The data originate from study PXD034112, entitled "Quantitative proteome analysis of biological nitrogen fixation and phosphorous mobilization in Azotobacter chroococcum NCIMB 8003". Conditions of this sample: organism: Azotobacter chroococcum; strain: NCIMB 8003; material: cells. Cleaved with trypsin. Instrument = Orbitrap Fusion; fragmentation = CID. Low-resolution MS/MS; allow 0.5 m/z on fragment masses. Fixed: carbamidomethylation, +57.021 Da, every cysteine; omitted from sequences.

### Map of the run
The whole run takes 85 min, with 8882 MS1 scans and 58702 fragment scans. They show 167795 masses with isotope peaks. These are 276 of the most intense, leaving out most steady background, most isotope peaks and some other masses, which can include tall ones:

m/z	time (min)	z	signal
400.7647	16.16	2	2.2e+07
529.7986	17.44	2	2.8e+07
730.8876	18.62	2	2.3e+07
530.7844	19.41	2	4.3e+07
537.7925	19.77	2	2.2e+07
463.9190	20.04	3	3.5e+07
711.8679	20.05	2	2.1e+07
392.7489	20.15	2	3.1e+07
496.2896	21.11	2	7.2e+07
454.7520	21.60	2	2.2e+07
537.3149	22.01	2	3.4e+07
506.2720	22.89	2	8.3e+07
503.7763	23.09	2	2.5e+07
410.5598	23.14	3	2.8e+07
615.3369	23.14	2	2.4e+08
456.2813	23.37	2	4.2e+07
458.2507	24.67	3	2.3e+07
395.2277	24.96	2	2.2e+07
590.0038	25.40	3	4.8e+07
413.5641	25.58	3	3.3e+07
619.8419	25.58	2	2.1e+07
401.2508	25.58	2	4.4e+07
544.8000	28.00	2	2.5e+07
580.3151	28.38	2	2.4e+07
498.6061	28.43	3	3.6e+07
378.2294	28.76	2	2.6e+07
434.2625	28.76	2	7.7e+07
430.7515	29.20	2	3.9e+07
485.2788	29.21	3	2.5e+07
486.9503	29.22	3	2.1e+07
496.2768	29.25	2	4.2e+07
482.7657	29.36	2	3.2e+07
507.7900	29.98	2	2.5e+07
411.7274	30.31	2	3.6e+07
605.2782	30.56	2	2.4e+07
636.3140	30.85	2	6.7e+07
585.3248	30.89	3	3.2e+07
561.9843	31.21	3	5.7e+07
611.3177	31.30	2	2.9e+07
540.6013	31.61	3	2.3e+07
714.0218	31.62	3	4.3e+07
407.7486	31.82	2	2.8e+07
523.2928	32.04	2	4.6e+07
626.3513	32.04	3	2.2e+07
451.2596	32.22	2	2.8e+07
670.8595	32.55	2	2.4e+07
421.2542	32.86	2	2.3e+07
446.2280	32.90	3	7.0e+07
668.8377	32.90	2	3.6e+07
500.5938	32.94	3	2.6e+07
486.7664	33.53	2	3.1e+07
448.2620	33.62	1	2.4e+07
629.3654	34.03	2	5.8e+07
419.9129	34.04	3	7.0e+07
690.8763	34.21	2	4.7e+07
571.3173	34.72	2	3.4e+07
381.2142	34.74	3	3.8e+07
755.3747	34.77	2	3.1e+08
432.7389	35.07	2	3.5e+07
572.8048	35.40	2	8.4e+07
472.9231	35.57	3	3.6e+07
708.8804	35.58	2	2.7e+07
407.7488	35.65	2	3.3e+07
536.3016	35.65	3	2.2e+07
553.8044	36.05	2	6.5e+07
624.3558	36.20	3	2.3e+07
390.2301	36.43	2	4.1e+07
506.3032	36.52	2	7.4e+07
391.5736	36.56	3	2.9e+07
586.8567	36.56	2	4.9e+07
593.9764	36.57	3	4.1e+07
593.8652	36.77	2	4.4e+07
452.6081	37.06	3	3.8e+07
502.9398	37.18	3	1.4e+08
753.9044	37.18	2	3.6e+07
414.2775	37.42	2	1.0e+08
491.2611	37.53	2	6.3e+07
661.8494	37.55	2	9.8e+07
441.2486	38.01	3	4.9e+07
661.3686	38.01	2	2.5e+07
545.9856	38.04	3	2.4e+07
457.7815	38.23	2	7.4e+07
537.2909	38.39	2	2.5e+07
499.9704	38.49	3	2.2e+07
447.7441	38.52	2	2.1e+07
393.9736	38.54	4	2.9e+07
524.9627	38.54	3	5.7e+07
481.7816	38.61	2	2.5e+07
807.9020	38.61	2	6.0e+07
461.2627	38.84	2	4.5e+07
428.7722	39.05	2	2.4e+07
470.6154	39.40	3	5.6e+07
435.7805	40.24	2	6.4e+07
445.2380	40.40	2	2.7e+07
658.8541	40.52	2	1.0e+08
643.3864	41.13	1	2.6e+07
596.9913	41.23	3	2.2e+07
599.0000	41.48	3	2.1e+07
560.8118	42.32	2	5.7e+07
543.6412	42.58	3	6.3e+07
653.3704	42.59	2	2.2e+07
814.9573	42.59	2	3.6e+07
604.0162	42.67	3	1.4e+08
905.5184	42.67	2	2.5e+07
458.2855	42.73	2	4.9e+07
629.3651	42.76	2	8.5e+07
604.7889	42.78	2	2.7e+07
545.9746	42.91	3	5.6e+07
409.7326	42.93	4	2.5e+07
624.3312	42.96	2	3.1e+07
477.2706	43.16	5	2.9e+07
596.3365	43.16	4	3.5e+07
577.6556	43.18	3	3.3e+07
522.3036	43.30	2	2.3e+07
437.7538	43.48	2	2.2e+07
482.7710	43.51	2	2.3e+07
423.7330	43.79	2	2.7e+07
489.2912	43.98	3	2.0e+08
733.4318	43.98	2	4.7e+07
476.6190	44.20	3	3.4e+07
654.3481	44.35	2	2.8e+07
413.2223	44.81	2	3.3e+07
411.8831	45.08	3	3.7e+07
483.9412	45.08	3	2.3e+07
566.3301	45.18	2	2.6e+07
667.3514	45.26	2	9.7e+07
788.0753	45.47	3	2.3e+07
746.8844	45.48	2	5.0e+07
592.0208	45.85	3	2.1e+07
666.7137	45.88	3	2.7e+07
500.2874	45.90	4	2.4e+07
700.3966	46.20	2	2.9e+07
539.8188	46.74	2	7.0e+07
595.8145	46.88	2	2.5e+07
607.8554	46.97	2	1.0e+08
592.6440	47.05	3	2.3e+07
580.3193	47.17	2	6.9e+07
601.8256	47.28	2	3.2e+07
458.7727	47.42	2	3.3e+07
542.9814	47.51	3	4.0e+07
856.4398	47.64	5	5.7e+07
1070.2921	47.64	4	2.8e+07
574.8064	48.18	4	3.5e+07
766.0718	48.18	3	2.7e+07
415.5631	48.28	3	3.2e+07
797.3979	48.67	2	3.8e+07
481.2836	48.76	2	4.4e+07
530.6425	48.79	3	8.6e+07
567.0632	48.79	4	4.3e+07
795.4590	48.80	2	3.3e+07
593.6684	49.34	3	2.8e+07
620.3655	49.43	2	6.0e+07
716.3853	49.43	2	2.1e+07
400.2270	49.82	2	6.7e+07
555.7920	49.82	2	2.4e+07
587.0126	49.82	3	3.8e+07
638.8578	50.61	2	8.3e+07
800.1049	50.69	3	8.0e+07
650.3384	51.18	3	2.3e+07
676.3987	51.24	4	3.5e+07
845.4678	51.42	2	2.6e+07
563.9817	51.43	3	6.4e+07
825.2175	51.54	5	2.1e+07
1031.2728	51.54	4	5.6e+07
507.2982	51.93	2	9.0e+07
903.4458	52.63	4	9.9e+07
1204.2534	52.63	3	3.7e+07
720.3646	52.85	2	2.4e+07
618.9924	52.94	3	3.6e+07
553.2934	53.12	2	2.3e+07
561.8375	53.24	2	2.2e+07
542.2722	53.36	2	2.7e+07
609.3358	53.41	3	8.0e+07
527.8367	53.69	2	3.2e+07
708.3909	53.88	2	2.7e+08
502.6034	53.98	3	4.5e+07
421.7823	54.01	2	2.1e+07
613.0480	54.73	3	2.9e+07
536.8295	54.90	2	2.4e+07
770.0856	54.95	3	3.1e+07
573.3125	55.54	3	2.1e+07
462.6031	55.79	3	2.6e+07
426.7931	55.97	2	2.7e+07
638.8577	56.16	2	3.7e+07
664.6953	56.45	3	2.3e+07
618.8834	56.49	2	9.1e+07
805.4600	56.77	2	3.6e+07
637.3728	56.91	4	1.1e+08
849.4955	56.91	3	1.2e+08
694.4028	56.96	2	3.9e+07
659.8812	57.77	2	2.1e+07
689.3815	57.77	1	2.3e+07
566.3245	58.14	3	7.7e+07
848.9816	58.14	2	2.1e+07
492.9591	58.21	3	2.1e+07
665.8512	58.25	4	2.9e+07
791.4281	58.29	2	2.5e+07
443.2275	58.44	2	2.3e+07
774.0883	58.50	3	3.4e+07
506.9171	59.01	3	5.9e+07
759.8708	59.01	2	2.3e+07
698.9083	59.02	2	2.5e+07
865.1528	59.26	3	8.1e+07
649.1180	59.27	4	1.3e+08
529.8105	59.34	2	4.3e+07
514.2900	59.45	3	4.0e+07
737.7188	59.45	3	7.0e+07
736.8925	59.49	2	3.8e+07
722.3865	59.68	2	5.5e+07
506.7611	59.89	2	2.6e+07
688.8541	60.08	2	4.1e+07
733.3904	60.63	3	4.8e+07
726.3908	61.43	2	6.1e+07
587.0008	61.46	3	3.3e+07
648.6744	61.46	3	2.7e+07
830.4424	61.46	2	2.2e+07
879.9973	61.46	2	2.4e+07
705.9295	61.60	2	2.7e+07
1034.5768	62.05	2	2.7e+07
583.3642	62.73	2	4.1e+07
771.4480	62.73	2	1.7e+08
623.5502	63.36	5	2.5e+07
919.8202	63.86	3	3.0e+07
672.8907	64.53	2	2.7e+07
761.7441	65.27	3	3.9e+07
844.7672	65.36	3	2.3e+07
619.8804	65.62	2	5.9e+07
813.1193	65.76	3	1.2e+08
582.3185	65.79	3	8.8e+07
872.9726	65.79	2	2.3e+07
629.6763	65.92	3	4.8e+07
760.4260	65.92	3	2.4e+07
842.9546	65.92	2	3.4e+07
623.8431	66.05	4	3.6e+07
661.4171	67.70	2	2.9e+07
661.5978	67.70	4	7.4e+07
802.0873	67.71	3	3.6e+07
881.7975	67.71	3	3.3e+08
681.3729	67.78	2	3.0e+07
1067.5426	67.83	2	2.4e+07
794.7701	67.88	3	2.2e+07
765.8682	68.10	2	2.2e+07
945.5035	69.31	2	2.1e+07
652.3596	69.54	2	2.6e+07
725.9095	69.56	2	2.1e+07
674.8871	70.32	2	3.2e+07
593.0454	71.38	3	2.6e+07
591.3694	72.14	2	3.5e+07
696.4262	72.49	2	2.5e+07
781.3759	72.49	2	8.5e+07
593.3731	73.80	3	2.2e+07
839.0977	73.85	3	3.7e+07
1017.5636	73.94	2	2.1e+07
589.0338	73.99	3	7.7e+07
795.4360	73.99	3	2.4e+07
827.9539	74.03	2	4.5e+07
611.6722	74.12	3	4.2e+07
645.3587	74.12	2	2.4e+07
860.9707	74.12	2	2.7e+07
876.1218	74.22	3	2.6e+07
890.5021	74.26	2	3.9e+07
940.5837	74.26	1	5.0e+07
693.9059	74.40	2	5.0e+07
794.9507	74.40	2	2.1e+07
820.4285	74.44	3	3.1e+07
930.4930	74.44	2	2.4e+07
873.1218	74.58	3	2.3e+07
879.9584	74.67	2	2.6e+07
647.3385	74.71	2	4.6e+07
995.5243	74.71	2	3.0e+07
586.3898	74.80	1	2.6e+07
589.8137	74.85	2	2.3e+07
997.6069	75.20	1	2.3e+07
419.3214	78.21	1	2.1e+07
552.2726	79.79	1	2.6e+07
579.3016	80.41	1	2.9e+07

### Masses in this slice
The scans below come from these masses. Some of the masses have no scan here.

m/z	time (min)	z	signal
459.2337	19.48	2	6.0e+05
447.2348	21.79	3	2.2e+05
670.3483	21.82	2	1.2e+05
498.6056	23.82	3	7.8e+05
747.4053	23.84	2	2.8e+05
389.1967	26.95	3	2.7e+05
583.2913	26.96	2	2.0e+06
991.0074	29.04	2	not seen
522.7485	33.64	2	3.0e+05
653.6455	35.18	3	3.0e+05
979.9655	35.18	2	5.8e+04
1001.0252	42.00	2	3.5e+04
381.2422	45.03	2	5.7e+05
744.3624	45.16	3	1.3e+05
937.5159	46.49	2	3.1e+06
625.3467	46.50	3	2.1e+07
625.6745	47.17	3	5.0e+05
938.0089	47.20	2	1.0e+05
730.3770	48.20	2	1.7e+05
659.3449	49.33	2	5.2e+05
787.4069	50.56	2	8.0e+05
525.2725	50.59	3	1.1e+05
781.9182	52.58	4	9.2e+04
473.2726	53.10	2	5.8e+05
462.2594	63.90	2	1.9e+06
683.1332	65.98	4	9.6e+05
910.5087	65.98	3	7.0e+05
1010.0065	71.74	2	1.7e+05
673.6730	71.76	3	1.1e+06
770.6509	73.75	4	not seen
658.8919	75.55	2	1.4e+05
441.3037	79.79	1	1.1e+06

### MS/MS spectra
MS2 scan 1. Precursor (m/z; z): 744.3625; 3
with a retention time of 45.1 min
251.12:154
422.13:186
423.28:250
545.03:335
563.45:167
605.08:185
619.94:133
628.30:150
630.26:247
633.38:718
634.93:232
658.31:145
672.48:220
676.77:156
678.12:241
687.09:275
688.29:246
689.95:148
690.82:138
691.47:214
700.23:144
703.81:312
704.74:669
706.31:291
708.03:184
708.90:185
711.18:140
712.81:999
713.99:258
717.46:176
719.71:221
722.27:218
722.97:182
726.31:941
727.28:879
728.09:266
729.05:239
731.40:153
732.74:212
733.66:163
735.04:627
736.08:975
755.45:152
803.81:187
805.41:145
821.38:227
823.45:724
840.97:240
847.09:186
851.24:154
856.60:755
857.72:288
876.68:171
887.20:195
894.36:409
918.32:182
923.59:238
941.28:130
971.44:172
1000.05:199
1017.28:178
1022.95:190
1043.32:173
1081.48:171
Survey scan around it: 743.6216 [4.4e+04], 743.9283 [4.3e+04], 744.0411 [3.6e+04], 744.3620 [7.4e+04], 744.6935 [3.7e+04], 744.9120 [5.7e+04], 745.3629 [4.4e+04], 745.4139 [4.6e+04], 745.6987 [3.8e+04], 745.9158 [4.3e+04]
Leading candidate: GHPLDTETMVGAQASGQQFEK (confidence 0.95)
What each peak is: 423.28 y3; 736.08 y6; 823.45 y7; 894.36 y8; 856.60 y16^2; 851.24 b8; 1081.48 b10; 704.74 b14^2; 840.97 b17^2; 1043.32 b20^2; 805.41 y7-H2O

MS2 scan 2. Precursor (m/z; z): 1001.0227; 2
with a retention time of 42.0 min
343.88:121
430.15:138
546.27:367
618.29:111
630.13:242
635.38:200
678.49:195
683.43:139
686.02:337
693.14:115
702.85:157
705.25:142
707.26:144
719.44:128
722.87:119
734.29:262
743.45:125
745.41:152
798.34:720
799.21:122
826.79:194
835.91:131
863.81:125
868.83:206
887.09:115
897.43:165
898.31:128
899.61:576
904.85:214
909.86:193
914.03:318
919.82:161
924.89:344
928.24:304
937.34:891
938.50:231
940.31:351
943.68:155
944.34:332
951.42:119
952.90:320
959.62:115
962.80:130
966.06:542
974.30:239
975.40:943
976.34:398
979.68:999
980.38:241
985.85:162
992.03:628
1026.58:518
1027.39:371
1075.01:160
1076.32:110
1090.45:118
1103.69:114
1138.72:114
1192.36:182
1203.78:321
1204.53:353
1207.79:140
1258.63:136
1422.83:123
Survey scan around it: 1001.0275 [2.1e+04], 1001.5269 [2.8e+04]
Leading candidate: AVLNREDLDGRFANPEGK (confidence 0.80)
What each peak is: 430.15 y4; 975.40 y9; 1090.45 y10; 546.27 y10^2; 1203.78 y11; 683.43 b6; 798.34 b7; 1026.58 b9; 899.61 b16^2; 928.24 b17^2; 745.41 y7-NH3; 992.03 p-H2O^2; 799.21 b7 isotope; 976.34 y9 isotope; 1027.39 b9 isotope

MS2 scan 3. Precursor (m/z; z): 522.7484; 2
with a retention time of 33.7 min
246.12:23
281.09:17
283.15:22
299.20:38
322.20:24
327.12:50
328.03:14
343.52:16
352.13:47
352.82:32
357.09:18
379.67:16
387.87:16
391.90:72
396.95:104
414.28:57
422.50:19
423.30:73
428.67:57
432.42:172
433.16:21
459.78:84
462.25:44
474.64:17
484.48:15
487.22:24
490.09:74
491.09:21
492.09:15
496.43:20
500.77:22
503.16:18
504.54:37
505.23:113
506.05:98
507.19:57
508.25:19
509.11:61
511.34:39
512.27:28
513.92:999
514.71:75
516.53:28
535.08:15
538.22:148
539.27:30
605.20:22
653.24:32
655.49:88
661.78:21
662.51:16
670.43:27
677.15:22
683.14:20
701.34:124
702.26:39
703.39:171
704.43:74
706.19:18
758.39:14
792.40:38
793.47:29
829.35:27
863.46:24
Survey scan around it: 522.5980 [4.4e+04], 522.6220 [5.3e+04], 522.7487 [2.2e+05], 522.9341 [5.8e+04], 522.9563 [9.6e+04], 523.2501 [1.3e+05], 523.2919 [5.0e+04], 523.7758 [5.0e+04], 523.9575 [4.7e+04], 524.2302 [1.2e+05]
Leading candidate: QSGAYDTFR (confidence 0.99)
What each peak is: 322.20 y2; 423.30 y3; 538.22 y4; 701.34 y5; 829.35 y7; 327.12 b4-NH3; 490.09 b5-NH3; 605.20 b6-NH3; 513.92 p-H2O^2; 491.09 b5-NH3 isotope; 539.27 y4 isotope; 702.26 y5 isotope

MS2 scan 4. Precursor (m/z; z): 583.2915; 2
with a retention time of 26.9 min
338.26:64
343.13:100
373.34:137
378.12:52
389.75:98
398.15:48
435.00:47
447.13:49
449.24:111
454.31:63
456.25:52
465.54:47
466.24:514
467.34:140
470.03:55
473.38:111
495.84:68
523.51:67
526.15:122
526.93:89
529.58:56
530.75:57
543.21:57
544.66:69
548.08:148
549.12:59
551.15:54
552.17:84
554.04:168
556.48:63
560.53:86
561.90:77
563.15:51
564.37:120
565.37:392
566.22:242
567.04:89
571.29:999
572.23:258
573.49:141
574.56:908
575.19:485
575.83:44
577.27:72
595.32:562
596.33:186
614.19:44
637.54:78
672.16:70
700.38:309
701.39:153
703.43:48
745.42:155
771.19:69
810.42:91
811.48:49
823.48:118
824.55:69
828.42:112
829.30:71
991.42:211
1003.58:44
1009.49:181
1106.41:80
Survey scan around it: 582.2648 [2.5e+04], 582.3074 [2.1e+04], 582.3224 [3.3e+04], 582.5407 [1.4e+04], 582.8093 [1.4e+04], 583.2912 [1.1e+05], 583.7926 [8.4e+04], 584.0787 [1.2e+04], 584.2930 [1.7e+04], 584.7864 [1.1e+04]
Leading candidate: RGELDEAGYR (confidence 0.99)
What each peak is: 338.26 y2; 466.24 y4; 595.32 y5; 823.48 y7; 1009.49 y9; 343.13 b3; 456.25 b4; 571.29 b5; 700.38 b6; 828.42 b8; 991.42 b9; 378.12 y3-NH3; 449.24 y4-NH3; 577.27 y5-H2O; 810.42 b8-H2O; 574.56 p-H2O^2; 575.19 p-NH3^2; 467.34 y4 isotope; 572.23 b5 isotope; 596.33 y5 isotope; 701.39 b6 isotope; 824.55 y7 isotope; 829.30 b8 isotope

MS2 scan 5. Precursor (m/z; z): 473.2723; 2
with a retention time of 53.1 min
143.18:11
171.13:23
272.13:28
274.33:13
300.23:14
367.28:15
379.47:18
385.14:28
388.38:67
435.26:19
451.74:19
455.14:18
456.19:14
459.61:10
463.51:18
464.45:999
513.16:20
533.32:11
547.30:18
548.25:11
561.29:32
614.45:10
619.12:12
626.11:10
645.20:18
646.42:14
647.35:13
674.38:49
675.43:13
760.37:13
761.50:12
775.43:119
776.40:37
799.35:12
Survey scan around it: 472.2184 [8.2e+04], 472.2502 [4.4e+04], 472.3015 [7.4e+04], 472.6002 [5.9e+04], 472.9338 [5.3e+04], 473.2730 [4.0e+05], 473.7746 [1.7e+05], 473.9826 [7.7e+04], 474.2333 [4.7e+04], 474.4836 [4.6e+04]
Leading candidate: GLTLDDALK (confidence 0.65)
What each peak is: 561.29 y5; 674.38 y6; 775.43 y7; 388.38 y7^2; 171.13 b2; 272.13 b3; 385.14 b4; 464.45 p-H2O^2; 675.43 y6 isotope; 776.40 y7 isotope

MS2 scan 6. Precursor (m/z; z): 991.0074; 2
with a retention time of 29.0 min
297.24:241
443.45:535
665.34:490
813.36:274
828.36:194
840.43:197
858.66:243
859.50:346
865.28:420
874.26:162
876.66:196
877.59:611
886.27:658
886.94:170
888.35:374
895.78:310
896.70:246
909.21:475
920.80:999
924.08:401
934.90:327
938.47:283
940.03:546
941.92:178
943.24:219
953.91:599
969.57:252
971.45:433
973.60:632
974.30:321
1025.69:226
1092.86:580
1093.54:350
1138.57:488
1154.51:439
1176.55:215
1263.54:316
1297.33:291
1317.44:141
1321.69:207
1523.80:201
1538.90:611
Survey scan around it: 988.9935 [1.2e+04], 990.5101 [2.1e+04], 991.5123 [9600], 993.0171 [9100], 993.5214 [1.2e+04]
Leading candidate: no confident match

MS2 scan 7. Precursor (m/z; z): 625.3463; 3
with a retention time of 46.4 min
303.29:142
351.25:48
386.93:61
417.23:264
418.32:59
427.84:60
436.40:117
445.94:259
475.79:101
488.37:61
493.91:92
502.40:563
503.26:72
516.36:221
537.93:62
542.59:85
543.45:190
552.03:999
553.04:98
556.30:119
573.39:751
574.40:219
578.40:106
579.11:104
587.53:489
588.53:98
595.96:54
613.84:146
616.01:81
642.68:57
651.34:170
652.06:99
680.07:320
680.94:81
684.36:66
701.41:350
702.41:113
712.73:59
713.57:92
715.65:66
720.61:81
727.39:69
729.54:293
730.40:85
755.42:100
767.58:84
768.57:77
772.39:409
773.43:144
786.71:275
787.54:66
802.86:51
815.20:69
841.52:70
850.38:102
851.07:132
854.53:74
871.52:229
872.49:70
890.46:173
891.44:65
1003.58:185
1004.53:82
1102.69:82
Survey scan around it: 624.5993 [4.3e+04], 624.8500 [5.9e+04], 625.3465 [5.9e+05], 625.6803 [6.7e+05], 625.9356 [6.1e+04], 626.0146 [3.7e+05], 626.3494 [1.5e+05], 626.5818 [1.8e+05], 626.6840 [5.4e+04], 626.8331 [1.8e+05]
Leading candidate: RAQSVANYLVAQGVNGAR (confidence 0.99)
What each peak is: 303.29 y3; 417.23 y4; 516.36 y5; 573.39 y6; 701.41 y7; 351.25 y7^2; 772.39 y8; 386.93 y8^2; 871.52 y9; 436.40 y9^2; 727.39 b7; 890.46 b8; 445.94 b8^2; 1003.58 b9; 502.40 b9^2; 1102.69 b10; 552.03 b10^2; 587.53 b11^2; 651.34 b12^2; 680.07 b13^2; 729.54 b14^2; 786.71 b15^2; 556.30 y6-NH3; 684.36 y7-NH3; 755.42 y8-NH3; 854.53 y9-NH3; 578.40 b11-H2O^2; 720.61 b14-H2O^2; 841.52 b17-H2O^2; 418.32 y4 isotope; 702.41 y7 isotope; 773.43 y8 isotope; 891.44 b8 isotope; 1004.53 b9 isotope

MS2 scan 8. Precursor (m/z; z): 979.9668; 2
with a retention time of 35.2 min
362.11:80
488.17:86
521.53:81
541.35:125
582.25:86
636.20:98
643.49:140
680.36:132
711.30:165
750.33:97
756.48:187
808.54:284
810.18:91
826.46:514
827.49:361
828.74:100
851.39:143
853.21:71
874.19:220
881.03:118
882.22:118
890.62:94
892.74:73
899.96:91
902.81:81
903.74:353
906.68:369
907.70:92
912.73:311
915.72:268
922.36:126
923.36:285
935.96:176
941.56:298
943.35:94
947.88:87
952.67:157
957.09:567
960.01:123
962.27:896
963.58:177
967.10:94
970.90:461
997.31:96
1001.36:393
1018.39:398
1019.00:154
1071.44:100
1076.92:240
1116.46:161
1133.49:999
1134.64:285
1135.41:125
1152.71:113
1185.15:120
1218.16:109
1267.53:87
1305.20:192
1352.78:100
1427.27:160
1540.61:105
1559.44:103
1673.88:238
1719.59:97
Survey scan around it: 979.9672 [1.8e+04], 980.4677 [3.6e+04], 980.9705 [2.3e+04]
Leading candidate: ERPVATGN(deam)DEQSWAQNR (confidence 0.99)
What each peak is: 488.17 y4; 1018.39 y8; 1133.49 y9; 1673.88 y15; 915.72 y16^2; 711.30 b7; 826.46 b8; 941.56 b9; 643.49 b12^2; 892.74 b16^2; 1116.46 y9-NH3; 906.68 y16-H2O^2; 636.20 b6-H2O; 808.54 b8-H2O; 923.36 b9-H2O; 1267.53 b12-H2O; 970.90 p-H2O^2; 1134.64 y9 isotope

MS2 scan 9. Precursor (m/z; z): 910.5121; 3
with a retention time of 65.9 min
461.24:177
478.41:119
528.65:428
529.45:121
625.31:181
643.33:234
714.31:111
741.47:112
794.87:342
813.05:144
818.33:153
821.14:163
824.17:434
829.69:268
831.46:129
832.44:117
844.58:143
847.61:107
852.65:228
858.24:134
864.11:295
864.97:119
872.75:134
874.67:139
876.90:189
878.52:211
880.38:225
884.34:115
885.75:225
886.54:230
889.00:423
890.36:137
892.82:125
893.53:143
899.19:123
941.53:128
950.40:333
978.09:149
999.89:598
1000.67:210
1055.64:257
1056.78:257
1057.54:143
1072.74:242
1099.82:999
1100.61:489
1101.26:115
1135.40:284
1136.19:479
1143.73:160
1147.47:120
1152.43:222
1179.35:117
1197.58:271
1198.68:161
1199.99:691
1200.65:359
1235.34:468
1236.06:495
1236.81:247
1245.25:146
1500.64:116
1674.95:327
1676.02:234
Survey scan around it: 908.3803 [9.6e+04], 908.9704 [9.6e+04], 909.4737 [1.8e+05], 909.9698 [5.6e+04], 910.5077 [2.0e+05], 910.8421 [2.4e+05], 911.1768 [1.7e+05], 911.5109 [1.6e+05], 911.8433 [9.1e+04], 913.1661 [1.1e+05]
Leading candidate: FLAEASLVEQPFVKDPEVKVGDLAK (confidence 0.99)
What each peak is: 829.69 y8; 1055.64 y10; 528.65 y10^2; 885.75 y16^2; 950.40 y17^2; 999.89 y18^2; 1099.82 y20^2; 1135.40 y21^2; 1199.99 y22^2; 1235.34 y23^2; 824.17 y23^3; 461.24 b4; 831.46 b8; 1674.95 b15; 886.54 b16^2; 1676.02 b15 isotope

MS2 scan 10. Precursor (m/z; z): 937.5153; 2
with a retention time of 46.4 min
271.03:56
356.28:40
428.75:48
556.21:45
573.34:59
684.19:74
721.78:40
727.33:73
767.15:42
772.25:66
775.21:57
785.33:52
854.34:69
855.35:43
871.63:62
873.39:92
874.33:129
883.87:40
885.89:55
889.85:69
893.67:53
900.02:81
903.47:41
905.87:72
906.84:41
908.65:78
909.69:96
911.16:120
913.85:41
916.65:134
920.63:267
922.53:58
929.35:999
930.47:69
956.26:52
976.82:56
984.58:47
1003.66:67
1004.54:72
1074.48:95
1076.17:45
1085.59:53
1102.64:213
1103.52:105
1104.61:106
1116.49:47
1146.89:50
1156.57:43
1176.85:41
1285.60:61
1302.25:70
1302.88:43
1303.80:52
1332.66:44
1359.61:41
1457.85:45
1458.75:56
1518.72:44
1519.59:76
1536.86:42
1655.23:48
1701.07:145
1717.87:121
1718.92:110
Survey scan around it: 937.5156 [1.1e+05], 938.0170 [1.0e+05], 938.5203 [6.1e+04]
The same neutral mass as scan 7, at another charge and at about the same time. Shared peaks include scan 7's b7, b9, b10, y6, y8 and y9.
Leading candidate: RAQSVANYLVAQGVNGAR (confidence 0.99)
What each peak is: 573.34 y6; 772.25 y8; 871.63 y9; 984.58 y10; 1332.66 y13; 1518.72 y15; 1717.87 y17; 356.28 b3; 727.33 b7; 1003.66 b9; 1102.64 b10; 1457.85 b14; 556.21 y6-NH3; 854.34 y9-NH3; 873.39 b8-NH3; 1085.59 b10-NH3; 1156.57 b11-NH3; 1074.48 a10; 929.35 p-NH3^2; 855.35 y9-NH3 isotope; 1103.52 b10 isotope; 1718.92 y17 isotope

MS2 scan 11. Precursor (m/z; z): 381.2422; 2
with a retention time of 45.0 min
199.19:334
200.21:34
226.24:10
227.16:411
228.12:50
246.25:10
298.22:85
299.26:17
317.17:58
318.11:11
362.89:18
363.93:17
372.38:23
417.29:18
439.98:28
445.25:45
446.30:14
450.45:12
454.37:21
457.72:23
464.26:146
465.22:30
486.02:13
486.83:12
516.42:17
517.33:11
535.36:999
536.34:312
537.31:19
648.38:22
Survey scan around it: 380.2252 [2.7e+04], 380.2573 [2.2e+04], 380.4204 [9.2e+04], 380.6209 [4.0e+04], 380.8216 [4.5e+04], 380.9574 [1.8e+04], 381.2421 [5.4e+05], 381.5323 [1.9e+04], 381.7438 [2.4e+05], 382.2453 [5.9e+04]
Leading candidate: LLAFAAR (confidence 0.99)
What each peak is: 317.17 y3; 464.26 y4; 535.36 y5; 648.38 y6; 227.16 b2; 298.22 b3; 445.25 b4; 199.19 a2; 372.38 p-H2O^2; 446.30 b4 isotope; 465.22 y4 isotope; 536.34 y5 isotope

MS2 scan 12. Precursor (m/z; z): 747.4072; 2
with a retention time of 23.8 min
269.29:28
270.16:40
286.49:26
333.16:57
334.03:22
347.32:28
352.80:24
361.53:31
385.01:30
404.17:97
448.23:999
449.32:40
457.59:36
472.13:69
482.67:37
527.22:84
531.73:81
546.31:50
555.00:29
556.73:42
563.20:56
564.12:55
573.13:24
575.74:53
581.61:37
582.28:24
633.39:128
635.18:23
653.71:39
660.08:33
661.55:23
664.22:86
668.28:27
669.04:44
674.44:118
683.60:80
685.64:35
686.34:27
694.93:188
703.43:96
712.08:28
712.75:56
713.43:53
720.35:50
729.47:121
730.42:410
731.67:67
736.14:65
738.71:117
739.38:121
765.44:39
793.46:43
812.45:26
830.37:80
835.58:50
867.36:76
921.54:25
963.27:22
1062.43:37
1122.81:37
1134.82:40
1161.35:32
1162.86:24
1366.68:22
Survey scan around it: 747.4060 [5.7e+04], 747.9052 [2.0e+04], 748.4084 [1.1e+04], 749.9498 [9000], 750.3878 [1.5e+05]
Leading candidate: RNNAAHGIEVVGEK (confidence 0.99)
What each peak is: 333.16 y3; 830.37 y8; 385.01 b3; 527.22 b5; 664.22 b6; 1062.43 b10; 531.73 b10^2; 674.44 b13^2; 812.45 y8-H2O; 703.43 b7-H2O

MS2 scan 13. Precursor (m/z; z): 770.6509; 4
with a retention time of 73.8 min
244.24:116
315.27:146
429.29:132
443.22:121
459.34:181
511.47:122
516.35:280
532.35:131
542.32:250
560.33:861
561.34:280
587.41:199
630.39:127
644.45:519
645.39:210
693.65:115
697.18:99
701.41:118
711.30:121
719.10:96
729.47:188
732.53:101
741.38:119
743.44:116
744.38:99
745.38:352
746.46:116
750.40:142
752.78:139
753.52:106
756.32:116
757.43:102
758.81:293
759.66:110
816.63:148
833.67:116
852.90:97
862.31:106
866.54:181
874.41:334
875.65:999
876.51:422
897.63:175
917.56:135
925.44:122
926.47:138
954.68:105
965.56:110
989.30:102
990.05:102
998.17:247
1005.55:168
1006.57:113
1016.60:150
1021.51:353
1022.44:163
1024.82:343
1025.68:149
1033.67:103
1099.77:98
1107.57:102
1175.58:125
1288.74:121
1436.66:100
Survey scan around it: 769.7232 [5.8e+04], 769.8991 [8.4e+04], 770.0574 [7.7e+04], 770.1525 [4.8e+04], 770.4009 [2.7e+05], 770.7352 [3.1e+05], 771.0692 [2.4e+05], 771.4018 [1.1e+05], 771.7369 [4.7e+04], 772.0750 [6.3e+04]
Leading candidate: no peptide assigned

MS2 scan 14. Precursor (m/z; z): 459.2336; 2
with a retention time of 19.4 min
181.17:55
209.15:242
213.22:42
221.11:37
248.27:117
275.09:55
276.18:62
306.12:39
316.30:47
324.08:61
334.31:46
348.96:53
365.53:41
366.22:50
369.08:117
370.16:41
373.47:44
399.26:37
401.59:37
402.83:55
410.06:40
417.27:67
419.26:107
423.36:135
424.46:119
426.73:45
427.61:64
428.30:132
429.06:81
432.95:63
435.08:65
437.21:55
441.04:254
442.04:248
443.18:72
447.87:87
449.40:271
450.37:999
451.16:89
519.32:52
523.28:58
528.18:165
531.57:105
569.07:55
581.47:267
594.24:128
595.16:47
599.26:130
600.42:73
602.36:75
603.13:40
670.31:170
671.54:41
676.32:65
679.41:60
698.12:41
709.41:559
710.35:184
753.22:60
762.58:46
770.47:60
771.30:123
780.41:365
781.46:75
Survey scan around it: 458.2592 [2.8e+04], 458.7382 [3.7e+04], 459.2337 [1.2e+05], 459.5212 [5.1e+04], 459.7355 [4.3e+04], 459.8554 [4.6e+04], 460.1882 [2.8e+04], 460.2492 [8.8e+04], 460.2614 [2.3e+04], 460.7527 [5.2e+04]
Leading candidate: HADAGFATK (confidence 0.99)
What each peak is: 248.27 y2; 523.28 y5; 594.24 y6; 709.41 y7; 780.41 y8; 209.15 b2; 324.08 b3; 599.26 b6; 670.31 b7; 771.30 b8; 306.12 b3-H2O; 181.17 a2; 450.37 p-H2O^2; 595.16 y6 isotope; 710.35 y7 isotope; 781.46 y8 isotope

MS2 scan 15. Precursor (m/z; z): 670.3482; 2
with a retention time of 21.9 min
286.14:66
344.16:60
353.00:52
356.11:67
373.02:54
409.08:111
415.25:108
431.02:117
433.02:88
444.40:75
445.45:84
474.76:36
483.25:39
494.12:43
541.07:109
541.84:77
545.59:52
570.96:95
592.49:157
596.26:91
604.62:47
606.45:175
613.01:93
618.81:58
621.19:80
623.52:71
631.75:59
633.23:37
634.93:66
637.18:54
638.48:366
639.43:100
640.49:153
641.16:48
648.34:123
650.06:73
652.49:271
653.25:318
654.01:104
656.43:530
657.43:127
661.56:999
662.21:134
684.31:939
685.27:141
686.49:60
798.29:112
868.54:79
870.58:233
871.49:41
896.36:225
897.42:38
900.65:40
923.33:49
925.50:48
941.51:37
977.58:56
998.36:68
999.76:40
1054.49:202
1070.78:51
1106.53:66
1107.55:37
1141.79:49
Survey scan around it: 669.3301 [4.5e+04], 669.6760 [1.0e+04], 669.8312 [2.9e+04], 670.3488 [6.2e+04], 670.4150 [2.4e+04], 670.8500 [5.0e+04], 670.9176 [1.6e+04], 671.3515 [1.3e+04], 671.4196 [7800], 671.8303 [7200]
Leading candidate: REEPGDPDLRR (confidence 0.98)
What each peak is: 444.40 y3; 656.43 y5; 925.50 y8; 1054.49 y9; 592.49 y10^2; 286.14 b2; 415.25 b3; 684.31 b6; 896.36 b8; 661.56 p-H2O^2; 657.43 y5 isotope; 685.27 b6 isotope; 897.42 b8 isotope

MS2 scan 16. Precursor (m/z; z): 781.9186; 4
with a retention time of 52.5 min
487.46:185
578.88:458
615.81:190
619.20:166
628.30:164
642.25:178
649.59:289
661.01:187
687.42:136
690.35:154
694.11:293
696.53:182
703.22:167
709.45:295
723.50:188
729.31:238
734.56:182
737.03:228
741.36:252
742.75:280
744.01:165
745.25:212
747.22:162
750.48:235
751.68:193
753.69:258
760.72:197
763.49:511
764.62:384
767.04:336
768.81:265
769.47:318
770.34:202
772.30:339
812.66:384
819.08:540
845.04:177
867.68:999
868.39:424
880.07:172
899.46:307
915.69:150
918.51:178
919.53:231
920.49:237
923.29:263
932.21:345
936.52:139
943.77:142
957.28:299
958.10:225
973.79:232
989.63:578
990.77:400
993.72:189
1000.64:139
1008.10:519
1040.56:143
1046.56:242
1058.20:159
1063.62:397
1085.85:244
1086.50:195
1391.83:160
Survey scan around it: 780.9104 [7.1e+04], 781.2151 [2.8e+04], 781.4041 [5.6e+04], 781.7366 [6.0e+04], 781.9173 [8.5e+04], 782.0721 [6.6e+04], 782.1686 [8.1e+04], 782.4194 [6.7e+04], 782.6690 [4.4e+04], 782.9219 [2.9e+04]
Leading candidate: TVRGEVVASTFDEPPTRHVQVAEMVIEK (confidence 0.99)
What each peak is: 619.20 y5; 918.51 y8; 1046.56 y9; 819.08 y14^2; 867.68 y15^2; 578.88 y15^3; 932.21 y16^2; 989.63 y17^2; 642.25 b6; 741.36 b7; 812.66 b8; 899.46 b9; 1000.64 b10; 1391.83 b13; 696.53 b13^2; 745.25 b14^2; 769.47 b21^3; 993.72 b27^3

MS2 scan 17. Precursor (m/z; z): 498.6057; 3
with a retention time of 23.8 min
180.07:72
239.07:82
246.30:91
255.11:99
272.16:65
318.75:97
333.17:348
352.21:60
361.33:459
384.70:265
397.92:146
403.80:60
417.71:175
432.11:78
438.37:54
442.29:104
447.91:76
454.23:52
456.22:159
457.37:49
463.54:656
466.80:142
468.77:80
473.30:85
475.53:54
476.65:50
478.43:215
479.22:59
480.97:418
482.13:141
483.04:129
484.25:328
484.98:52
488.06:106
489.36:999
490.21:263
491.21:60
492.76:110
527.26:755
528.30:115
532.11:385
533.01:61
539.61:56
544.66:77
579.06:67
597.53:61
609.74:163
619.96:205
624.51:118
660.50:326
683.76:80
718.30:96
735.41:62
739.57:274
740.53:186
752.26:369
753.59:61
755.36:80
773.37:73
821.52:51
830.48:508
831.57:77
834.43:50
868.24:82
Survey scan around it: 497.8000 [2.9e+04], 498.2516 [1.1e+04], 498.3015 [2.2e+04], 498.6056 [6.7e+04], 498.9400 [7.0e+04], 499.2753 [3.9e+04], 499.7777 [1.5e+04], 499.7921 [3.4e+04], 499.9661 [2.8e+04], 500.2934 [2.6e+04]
The same neutral mass as scan 12, at another charge and at about the same time. Shared peaks include that scan's b5, b10^2, y3 and y8.
Leading candidate: RNNAAHGIEVVGEK (confidence 0.99)
What each peak is: 333.17 y3; 432.11 y4; 773.37 y7; 830.48 y8; 484.25 y9^2; 456.22 b4; 527.26 b5; 361.33 b7^2; 834.43 b8; 417.71 b8^2; 532.11 b10^2; 609.74 b12^2; 352.21 b7-H2O^2; 473.30 b9-H2O^2; 660.50 y6 or y13-H2O^2; 492.76 p-H2O^3; 457.37 b4 isotope; 528.30 b5 isotope; 831.57 y8 isotope

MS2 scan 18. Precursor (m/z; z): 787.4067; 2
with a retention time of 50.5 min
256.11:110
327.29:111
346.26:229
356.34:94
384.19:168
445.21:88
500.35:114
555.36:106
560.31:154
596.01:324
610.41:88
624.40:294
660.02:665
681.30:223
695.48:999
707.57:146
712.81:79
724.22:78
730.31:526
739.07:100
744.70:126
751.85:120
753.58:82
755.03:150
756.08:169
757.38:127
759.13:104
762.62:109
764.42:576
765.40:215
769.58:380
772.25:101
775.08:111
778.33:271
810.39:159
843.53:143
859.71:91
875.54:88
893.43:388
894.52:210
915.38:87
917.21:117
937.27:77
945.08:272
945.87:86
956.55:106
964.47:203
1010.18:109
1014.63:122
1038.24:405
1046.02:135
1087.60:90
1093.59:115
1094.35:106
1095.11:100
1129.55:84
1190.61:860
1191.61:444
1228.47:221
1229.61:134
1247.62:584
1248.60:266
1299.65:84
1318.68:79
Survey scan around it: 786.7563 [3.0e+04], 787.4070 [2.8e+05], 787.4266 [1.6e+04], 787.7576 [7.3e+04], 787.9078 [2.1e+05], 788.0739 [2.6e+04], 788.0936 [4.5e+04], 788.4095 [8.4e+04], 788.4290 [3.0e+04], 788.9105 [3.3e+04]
Leading candidate: ALAAGPEAEGFDVAQK (confidence 0.99)
What each peak is: 346.26 y3; 445.21 y4; 560.31 y5; 764.42 y7; 893.43 y8; 964.47 y9; 1093.59 y10; 1190.61 y11; 596.01 y11^2; 1247.62 y12; 624.40 y12^2; 1318.68 y13; 660.02 y13^2; 695.48 y14^2; 751.85 y15^2; 256.11 b3; 327.29 b4; 384.19 b5; 610.41 b7; 681.30 b8; 810.39 b9; 1014.63 b11; 1129.55 b12; 1228.47 b13; 1299.65 b14; 778.33 p-H2O^2; 765.40 y7 isotope; 894.52 y8 isotope; 1191.61 y11 isotope; 1248.60 y12 isotope

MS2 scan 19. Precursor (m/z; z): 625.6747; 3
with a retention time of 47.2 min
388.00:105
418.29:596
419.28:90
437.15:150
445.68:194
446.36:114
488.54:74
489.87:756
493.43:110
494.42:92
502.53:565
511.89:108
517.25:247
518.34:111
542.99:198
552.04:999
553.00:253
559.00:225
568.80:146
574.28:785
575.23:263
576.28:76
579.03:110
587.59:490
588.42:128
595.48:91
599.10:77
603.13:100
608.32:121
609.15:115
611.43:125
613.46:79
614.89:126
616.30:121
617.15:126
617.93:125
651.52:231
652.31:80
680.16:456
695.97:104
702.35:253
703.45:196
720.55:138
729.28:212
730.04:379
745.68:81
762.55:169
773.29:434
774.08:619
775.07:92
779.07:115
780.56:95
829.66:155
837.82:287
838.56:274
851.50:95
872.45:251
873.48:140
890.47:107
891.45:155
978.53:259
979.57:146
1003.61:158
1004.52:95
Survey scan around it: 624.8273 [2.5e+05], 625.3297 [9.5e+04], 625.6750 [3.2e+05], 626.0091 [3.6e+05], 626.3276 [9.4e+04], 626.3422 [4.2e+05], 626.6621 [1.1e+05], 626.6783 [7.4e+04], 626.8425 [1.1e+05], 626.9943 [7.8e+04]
Relative to scan 7, this peptide measures about 0.99 Da heavier. Recurring here: scan 7's b8, b8^2, b9, b9^2, b10^2, b11^2, b12^2 and b13^2.
Leading candidate: RAQSVANYLVAQGVN(deam)GAR (confidence 0.90)
What each peak is: 418.29 y4; 517.25 y5; 574.28 y6; 702.35 y7; 773.29 y8; 613.46 b6; 890.47 b8; 445.68 b8^2; 1003.61 b9; 502.53 b9^2; 552.04 b10^2; 587.59 b11^2; 651.52 b12^2; 680.16 b13^2; 493.43 y10^2 or b9-H2O^2; 872.45 y9 or b8-H2O; 419.28 y4 isotope; 518.34 y5 isotope; 575.23 y6 isotope; 1004.52 b9 isotope

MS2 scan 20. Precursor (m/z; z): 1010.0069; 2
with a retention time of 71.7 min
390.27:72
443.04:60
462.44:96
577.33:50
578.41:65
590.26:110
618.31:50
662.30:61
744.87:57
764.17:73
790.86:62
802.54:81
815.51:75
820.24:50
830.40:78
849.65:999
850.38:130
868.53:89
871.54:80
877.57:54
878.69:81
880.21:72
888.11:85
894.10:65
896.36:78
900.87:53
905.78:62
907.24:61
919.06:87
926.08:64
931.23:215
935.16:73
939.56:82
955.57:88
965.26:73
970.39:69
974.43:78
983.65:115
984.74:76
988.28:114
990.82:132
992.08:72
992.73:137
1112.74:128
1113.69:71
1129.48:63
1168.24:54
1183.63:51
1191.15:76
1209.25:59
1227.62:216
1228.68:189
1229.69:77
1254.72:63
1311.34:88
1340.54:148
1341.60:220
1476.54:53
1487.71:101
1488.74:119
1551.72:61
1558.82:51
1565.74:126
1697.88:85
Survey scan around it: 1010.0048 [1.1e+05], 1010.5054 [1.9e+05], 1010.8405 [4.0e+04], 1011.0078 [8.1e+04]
Leading candidate: ASYPLFLDEDYKDMLAK (confidence 0.99)
What each peak is: 462.44 y4; 577.33 y5; 868.53 y7; 983.65 y8; 1112.74 y9; 1227.62 y10; 1340.54 y11; 1487.71 y12; 1697.88 y14; 849.65 y14^2; 931.23 y15^2; 850.38 y7-H2O; 984.74 y8 isotope; 1113.69 y9 isotope; 1228.68 y10 isotope

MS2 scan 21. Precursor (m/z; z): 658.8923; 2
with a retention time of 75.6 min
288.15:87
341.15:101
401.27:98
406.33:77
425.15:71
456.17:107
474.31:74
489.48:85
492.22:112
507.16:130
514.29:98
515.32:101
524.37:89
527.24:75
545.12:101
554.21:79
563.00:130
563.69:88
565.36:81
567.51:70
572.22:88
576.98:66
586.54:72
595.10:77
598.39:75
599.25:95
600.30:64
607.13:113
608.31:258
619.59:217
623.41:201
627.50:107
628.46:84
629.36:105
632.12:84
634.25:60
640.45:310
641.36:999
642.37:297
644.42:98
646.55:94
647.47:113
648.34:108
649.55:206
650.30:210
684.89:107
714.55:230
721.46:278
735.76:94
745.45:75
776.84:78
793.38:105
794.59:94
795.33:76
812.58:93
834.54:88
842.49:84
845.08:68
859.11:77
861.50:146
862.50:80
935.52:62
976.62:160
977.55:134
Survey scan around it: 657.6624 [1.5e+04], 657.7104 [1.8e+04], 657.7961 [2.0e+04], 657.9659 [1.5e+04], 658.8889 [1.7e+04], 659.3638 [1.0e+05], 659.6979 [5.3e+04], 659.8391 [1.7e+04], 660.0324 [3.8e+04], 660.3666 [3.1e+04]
Leading candidate: AGVIDFAELLLR (confidence 0.99)
What each peak is: 288.15 y2; 401.27 y3; 514.29 y4; 714.55 y6; 861.50 y7; 976.62 y8; 595.10 y10^2; 623.41 y11^2; 341.15 b4; 456.17 b5; 862.50 y7 isotope

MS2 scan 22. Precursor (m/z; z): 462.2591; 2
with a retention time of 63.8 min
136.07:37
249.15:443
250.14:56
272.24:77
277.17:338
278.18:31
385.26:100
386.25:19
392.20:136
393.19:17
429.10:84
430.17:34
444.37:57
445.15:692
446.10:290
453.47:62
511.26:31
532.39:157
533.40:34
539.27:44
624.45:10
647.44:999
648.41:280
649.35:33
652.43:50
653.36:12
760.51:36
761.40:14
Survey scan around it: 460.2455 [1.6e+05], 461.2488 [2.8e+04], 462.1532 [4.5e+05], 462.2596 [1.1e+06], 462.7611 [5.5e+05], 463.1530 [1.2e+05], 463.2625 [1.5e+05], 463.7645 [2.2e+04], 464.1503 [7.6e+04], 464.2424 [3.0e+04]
Leading candidate: YLDFLPR (confidence 0.99)
What each peak is: 272.24 y2; 385.26 y3; 532.39 y4; 647.44 y5; 760.51 y6; 277.17 b2; 392.20 b3; 539.27 b4; 652.43 b5; 249.15 a2; 511.26 a4; 453.47 p-H2O^2; 386.25 y3 isotope; 393.19 b3 isotope; 533.40 y4 isotope; 648.41 y5 isotope; 653.36 b5 isotope; 761.40 y6 isotope

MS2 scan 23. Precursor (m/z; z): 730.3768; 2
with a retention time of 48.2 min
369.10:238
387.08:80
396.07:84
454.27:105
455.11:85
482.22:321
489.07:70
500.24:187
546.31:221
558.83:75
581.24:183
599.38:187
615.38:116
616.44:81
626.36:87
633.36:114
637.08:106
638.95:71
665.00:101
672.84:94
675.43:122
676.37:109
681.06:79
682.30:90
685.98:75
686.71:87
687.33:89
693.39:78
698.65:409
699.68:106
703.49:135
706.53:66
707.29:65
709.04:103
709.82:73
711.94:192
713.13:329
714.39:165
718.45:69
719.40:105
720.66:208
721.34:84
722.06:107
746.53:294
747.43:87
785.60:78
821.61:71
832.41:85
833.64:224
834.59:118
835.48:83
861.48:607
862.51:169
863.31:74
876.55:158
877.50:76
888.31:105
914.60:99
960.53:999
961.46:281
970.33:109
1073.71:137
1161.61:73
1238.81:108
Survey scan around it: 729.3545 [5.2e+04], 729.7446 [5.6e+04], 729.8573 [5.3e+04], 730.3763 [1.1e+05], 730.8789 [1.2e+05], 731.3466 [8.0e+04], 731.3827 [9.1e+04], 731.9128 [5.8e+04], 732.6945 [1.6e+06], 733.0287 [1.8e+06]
Leading candidate: EGAEIVDAEGATIGK (confidence 0.99)
What each peak is: 546.31 y6; 675.43 y7; 746.53 y8; 861.48 y9; 960.53 y10; 1073.71 y11; 387.08 b4; 500.24 b5; 599.38 b6; 714.39 b7; 785.60 b8; 914.60 b9; 369.10 b4-H2O; 482.22 b5-H2O; 721.34 p-H2O^2; 747.43 y8 isotope; 862.51 y9 isotope; 961.46 y10 isotope

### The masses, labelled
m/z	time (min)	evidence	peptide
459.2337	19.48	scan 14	HADAGFATK
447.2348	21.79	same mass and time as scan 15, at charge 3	REEPGDPDLRR
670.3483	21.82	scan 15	REEPGDPDLRR
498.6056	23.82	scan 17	RNNAAHGIEVVGEK
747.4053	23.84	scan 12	RNNAAHGIEVVGEK
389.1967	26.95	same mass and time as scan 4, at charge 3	RGELDEAGYR
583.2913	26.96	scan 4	RGELDEAGYR
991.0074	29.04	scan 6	not assigned
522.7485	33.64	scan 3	QSGAYDTFR
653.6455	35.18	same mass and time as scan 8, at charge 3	ERPVATGN(deam)DEQSWAQNR
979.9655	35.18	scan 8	ERPVATGN(deam)DEQSWAQNR
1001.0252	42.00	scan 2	AVLNREDLDGRFANPEGK (uncertain)
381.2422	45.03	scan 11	LLAFAAR
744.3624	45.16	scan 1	GHPLDTETMVGAQASGQQFEK
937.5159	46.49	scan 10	RAQSVANYLVAQGVNGAR
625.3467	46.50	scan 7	RAQSVANYLVAQGVNGAR
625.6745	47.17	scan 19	RAQSVANYLVAQGVN(deam)GAR
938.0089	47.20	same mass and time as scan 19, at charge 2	RAQSVANYLVAQGVN(deam)GAR
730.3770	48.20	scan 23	EGAEIVDAEGATIGK
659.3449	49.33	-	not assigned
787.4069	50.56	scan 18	ALAAGPEAEGFDVAQK
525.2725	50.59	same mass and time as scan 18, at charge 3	ALAAGPEAEGFDVAQK
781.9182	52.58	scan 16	TVRGEVVASTFDEPPTRHVQVAEMVIEK
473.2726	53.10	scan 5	GLTLDDALK (uncertain)
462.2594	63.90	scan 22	YLDFLPR
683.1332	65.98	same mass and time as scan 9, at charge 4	FLAEASLVEQPFVKDPEVKVGDLAK
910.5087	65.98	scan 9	FLAEASLVEQPFVKDPEVKVGDLAK
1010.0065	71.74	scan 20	ASYPLFLDEDYKDMLAK
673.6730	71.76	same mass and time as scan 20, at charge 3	ASYPLFLDEDYKDMLAK
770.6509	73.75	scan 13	not assigned
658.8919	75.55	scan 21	AGVIDFAELLLR
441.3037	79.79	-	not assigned